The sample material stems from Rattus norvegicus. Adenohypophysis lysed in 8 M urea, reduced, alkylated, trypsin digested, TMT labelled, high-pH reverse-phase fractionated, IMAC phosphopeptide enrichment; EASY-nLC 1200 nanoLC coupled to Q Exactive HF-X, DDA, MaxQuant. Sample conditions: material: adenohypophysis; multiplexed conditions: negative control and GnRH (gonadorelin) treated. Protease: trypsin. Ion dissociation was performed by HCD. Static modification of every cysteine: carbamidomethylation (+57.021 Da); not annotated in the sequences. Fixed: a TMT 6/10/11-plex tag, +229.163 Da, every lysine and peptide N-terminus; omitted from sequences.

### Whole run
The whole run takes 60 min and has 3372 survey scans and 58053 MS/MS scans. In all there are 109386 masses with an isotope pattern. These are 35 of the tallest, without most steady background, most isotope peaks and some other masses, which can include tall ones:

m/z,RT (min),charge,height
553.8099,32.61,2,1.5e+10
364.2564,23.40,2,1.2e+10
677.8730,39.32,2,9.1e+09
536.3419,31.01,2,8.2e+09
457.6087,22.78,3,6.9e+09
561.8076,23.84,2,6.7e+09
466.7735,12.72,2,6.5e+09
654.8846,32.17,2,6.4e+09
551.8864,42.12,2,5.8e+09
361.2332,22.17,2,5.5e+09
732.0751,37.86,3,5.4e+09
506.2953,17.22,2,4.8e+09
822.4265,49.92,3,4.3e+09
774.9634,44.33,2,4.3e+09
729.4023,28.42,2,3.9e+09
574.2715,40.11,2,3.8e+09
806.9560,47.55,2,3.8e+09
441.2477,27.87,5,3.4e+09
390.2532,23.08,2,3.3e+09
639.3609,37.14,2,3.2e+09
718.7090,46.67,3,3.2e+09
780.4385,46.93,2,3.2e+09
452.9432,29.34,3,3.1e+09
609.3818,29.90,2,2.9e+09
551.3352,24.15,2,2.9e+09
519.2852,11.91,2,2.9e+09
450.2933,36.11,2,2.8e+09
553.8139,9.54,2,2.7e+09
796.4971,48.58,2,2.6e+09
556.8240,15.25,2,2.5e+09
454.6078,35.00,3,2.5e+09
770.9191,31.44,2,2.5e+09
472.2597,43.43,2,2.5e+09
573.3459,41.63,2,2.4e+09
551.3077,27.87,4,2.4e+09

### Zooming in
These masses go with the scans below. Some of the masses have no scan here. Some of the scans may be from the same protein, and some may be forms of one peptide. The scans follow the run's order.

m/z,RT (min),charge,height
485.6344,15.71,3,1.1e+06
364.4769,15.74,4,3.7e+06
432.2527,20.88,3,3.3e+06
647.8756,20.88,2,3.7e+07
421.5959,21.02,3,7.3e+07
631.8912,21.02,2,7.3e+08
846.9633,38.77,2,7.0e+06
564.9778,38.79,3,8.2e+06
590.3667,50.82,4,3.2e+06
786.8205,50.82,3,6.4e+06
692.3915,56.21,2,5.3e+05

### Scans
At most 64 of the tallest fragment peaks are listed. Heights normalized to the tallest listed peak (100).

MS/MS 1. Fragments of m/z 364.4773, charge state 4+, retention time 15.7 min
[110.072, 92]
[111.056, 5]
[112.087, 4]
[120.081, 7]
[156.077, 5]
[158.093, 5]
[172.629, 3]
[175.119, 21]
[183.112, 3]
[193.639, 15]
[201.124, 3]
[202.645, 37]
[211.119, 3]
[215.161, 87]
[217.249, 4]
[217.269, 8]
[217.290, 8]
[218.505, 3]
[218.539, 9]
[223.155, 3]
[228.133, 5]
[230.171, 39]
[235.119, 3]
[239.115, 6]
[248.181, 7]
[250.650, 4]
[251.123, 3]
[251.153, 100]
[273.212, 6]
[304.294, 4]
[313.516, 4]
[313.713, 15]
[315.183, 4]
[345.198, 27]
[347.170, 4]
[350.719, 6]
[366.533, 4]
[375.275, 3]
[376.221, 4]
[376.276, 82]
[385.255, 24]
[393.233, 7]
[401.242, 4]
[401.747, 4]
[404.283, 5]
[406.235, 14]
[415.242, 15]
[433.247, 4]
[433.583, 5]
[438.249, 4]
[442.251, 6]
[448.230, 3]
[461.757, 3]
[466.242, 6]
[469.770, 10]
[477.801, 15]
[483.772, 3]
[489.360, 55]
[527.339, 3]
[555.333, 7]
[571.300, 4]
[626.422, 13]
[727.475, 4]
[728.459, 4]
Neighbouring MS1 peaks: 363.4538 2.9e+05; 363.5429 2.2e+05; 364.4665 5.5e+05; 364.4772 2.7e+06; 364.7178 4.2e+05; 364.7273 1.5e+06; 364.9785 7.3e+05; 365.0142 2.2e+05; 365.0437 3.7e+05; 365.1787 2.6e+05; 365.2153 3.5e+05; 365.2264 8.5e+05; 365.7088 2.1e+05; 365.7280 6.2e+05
Leading candidate: RN[Deamidated]GAVTHIK
Confidence: firm
Peak labels: y1 at 376.276, y2 at 489.360, y3 at 626.422, y3^2 at 313.713, y4 at 727.475, y7^2 at 477.801, b1^2 at 193.639, b2^2 at 251.153, b4^2 at 315.183, b6^2 at 415.242, b7^2 at 483.772, b6-H2O^2 at 406.235, internal VT-H2O at 183.112, internal VT at 201.124, internal TH-CO at 211.119, internal GAV at 228.133, internal TH at 239.115, immonium H at 110.072, immonium R-NH3 at 112.087, cleaved tag at 230.171

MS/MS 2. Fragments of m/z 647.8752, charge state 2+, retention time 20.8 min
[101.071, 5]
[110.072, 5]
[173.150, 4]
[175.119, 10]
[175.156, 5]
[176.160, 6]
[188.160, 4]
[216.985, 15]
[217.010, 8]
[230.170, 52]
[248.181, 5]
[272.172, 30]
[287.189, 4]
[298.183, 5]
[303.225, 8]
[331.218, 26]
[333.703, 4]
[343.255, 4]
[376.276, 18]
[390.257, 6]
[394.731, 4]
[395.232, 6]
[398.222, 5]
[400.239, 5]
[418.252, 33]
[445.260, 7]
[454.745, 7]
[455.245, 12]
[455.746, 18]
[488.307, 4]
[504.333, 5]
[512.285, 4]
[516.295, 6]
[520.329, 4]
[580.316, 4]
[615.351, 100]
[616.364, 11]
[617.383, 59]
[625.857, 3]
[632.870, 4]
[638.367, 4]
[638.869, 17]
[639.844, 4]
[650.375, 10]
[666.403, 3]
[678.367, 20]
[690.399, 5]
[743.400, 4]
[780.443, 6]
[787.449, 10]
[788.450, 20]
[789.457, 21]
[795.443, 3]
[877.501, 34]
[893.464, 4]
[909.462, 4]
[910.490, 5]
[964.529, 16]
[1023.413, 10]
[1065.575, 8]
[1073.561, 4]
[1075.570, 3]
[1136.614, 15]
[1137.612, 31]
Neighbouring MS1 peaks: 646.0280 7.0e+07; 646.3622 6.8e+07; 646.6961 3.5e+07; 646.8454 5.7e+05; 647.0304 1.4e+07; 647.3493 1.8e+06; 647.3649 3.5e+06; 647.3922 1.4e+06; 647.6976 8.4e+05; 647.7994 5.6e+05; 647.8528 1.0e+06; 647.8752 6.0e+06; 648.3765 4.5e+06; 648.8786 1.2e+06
Leading candidate: TSPYPGSK
Confidence: firm
Peak labels: y1 at 376.276, y3 at 520.329, y4 at 617.383, y5 at 780.443, y6 at 877.501, y7 at 964.529, b1 at 331.218, b2 at 418.252, b4 at 678.367, b2-H2O at 400.239, a1 at 303.225, a2 at 390.257, a4 at 650.375, precursor-H2O^2 at 638.869, cleaved tag at 230.170

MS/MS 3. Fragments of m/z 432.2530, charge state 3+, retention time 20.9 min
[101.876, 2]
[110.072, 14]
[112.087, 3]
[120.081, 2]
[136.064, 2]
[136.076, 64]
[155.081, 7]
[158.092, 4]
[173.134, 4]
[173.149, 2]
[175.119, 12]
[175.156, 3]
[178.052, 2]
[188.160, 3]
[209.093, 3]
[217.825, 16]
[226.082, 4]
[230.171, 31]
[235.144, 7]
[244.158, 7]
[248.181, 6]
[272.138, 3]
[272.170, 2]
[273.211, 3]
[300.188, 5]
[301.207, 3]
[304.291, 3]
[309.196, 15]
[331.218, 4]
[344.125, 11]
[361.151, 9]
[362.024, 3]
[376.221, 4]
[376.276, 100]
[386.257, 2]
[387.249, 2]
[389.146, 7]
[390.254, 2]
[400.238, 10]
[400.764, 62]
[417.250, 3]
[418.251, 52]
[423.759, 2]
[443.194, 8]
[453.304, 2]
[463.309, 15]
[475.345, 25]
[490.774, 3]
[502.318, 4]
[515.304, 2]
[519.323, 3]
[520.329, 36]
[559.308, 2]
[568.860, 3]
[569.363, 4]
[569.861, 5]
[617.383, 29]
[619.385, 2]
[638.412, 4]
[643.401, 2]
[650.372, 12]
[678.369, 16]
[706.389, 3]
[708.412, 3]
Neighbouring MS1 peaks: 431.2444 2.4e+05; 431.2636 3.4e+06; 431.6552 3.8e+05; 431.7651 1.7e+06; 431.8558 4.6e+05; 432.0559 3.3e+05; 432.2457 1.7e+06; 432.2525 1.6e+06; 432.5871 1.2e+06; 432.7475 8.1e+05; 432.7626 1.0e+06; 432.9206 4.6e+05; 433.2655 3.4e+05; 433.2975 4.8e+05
The same neutral mass as scan 2, in a different charge state and at about the same time. Shared peaks include that scan's b1, b2, b4, y1, y3 and y4.
Leading candidate: TSPYPGSK
Confidence: firm
Peak labels: y1 at 376.276, y2 at 463.309, y3 at 520.329, y4 at 617.383, y4^2 at 309.196, b1 at 331.218, b2 at 418.251, b3 at 515.304, b4 at 678.369, y3-H2O at 502.318, y4-H2O^2 at 300.188, b2-H2O at 400.238, a2 at 390.254, a4 at 650.372, internal PG at 155.081, immonium Y at 136.076, cleaved tag at 230.171

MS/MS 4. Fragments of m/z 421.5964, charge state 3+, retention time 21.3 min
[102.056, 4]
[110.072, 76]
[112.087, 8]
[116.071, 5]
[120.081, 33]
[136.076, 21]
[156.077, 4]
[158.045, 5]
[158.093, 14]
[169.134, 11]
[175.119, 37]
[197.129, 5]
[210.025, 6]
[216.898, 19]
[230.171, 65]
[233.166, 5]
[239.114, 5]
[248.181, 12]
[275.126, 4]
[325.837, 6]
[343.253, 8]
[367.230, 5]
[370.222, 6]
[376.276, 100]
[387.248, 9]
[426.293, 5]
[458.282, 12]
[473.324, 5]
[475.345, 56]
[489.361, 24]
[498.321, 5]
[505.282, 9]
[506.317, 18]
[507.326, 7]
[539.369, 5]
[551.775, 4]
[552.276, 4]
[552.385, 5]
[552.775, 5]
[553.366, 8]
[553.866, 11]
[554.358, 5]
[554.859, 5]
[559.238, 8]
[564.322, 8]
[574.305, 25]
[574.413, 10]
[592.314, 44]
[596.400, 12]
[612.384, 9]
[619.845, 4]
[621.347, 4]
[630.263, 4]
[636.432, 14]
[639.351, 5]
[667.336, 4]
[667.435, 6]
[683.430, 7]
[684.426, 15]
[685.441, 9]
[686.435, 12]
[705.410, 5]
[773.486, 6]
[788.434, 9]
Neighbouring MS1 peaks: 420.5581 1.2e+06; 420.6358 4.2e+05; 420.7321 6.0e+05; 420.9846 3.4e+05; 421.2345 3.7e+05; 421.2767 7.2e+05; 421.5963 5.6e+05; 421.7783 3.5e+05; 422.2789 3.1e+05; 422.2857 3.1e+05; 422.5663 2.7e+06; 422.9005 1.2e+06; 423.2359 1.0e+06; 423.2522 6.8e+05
Leading candidate: TSSSPVVK
Confidence: firm
Peak labels: y1 at 376.276, y2 at 475.345, y3 at 574.413, b3 at 505.282, b4 at 592.314, b6 at 788.434, b4-H2O at 574.305, a4 at 564.322, cleaved tag at 230.171

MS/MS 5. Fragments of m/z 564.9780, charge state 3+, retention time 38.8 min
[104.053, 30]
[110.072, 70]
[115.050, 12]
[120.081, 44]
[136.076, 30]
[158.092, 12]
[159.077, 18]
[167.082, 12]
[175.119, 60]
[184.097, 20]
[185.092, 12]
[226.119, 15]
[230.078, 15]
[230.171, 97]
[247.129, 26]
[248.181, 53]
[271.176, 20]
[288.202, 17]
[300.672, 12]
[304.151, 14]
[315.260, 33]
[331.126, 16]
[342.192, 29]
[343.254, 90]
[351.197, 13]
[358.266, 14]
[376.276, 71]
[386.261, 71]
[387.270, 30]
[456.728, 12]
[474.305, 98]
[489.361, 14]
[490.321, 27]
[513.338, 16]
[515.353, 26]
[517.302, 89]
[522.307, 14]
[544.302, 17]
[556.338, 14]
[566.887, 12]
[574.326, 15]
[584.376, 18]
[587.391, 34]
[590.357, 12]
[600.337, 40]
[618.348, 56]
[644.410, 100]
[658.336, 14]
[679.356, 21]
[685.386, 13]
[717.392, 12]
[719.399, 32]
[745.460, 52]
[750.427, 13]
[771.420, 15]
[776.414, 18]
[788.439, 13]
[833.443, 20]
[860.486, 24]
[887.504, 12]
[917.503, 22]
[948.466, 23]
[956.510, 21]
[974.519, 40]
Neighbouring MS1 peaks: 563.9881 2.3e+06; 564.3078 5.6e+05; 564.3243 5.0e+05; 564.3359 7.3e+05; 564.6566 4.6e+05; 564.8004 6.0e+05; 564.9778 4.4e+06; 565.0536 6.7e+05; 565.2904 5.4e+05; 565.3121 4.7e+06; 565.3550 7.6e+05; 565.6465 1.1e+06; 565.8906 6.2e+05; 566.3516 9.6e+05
Leading candidate: GVMTTGGDTGLSVIR
Confidence: firm
Peak labels: y1 at 175.119, y2 at 288.202, y3 at 387.270, y4 at 474.305, y5 at 587.391, y6 at 644.410, y7 at 745.460, y8 at 860.486, y9 at 917.503, y10 at 974.519, b2 at 386.261, b3 at 517.302, b4 at 618.348, b5 at 719.399, b6 at 776.414, b7 at 833.443, b8 at 948.466, y1-NH3 at 158.092, y2-NH3 at 271.176, y10-H2O at 956.510, b4-H2O at 600.337, a2 at 358.266, a4 at 590.357, internal GG at 115.050, internal TG at 159.077, internal GGD at 230.078, internal TGGD at 331.126, immonium M at 104.053, cleaved tag at 230.171

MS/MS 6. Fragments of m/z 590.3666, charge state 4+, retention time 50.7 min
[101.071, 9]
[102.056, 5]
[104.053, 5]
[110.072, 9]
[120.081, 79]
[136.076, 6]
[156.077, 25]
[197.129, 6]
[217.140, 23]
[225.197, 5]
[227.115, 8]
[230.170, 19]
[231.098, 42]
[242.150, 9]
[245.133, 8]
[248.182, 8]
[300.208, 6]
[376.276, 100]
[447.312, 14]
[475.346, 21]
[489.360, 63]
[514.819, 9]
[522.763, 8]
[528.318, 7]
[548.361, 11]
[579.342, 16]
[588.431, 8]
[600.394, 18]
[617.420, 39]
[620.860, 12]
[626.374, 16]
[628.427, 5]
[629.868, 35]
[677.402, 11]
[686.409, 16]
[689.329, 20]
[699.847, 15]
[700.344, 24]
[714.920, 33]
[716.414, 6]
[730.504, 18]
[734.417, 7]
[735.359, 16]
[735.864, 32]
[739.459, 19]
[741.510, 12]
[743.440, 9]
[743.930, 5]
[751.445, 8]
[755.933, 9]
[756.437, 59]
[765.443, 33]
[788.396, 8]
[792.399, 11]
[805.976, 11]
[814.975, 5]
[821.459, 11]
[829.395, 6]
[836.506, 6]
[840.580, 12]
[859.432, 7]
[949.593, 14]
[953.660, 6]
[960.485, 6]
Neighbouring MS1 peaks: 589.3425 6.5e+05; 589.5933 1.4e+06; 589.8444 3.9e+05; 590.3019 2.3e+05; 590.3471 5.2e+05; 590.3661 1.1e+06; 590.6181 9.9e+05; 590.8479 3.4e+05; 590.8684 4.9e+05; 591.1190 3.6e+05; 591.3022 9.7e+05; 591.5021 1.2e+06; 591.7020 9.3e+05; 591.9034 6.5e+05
Leading candidate: KNPMVETLGTVLQLK
Confidence: firm
Peak labels: y1 at 376.276, y2 at 489.360, y3 at 617.420, y4 at 730.504, b5^2 at 514.819, b6^2 at 579.342, b7^2 at 629.868, b8^2 at 686.409, b9^2 at 714.920, b10^2 at 765.443, b11^2 at 814.975, y3-NH3 at 600.394, b7-H2O^2 at 620.860, b8-H2O^2 at 677.402, b10-H2O^2 at 756.437, b11-H2O^2 at 805.976, internal ET at 231.098, internal LQ at 242.150, immonium Q at 101.071, immonium E at 102.056, immonium M at 104.053, cleaved tag at 230.170
Another precursor seems to contribute: AEGSDVANAVLDGADCIMLSGETAK, charge 5, m/z 591.30; its peaks: y2 at 447.312, y3 at 548.361, b5 at 689.329, b6 at 788.396, y6 at 821.459, b7 at 859.432

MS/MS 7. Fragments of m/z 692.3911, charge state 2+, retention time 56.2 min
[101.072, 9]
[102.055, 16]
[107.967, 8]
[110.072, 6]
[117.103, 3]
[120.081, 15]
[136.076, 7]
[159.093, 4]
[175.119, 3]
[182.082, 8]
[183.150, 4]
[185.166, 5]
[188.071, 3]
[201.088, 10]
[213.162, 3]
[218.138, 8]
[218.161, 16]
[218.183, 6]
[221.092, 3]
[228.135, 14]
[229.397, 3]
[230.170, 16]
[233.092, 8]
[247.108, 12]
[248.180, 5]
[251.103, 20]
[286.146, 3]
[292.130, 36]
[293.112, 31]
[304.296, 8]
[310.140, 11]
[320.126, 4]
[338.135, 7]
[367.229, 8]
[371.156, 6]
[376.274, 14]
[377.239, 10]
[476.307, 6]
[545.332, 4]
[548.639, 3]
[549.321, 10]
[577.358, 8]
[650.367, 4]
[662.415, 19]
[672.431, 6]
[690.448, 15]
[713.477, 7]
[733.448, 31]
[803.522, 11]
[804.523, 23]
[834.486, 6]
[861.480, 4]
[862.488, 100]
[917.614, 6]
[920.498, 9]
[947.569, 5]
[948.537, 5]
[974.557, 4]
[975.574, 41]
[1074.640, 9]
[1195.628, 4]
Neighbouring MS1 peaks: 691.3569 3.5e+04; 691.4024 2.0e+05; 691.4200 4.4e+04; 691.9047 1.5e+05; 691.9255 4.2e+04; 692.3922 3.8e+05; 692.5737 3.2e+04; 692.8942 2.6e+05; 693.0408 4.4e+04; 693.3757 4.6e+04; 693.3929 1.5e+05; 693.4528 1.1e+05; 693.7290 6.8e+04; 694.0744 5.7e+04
Leading candidate: FATLAELVQY
Confidence: firm
Peak labels: y1 at 182.082, y2 at 310.140, b1 at 377.239, b3 at 549.321, b4 at 662.415, b5 at 733.448, b6 at 862.488, b7 at 975.574, b8 at 1074.640, y2-H2O at 292.130, y2-NH3 at 293.112, internal LV-CO at 185.166, internal AE at 201.088, internal LV at 213.162, internal VQ at 228.135, immonium Q at 101.072, immonium E at 102.055, immonium F at 120.081, immonium Y at 136.076, cleaved tag at 230.170

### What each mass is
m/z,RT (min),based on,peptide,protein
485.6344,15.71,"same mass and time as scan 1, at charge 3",RN[Deamidated]GAVTHIK,Ptpn11
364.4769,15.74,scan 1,RN[Deamidated]GAVTHIK,Ptpn11
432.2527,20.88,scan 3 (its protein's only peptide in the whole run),TSPYPGSK,Nudt9 (rests on one peptide)
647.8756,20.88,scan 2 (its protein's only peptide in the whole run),TSPYPGSK,Nudt9 (rests on one peptide)
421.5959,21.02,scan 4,TSSSPVVK,LOC500183 protein (Q4KM66)
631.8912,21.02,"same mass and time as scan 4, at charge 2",TSSSPVVK,LOC500183 protein (Q4KM66)
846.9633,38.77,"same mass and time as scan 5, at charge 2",GVMTTGGDTGLSVIR,Nup210
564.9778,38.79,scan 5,GVMTTGGDTGLSVIR,Nup210
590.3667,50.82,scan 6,KNPMVETLGTVLQLK,Ptpn11
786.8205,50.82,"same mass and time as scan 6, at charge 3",KNPMVETLGTVLQLK,Ptpn11
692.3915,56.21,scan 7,FATLAELVQY,Ptpn11

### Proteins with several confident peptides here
- Scans 1, 6 and 7: 3 peptides of Tyrosine-protein phosphatase non-receptor type 11 (Ptpn11, P41499). These scans cover residues 47-55, 71-80 and 199-213 of its 593 residues.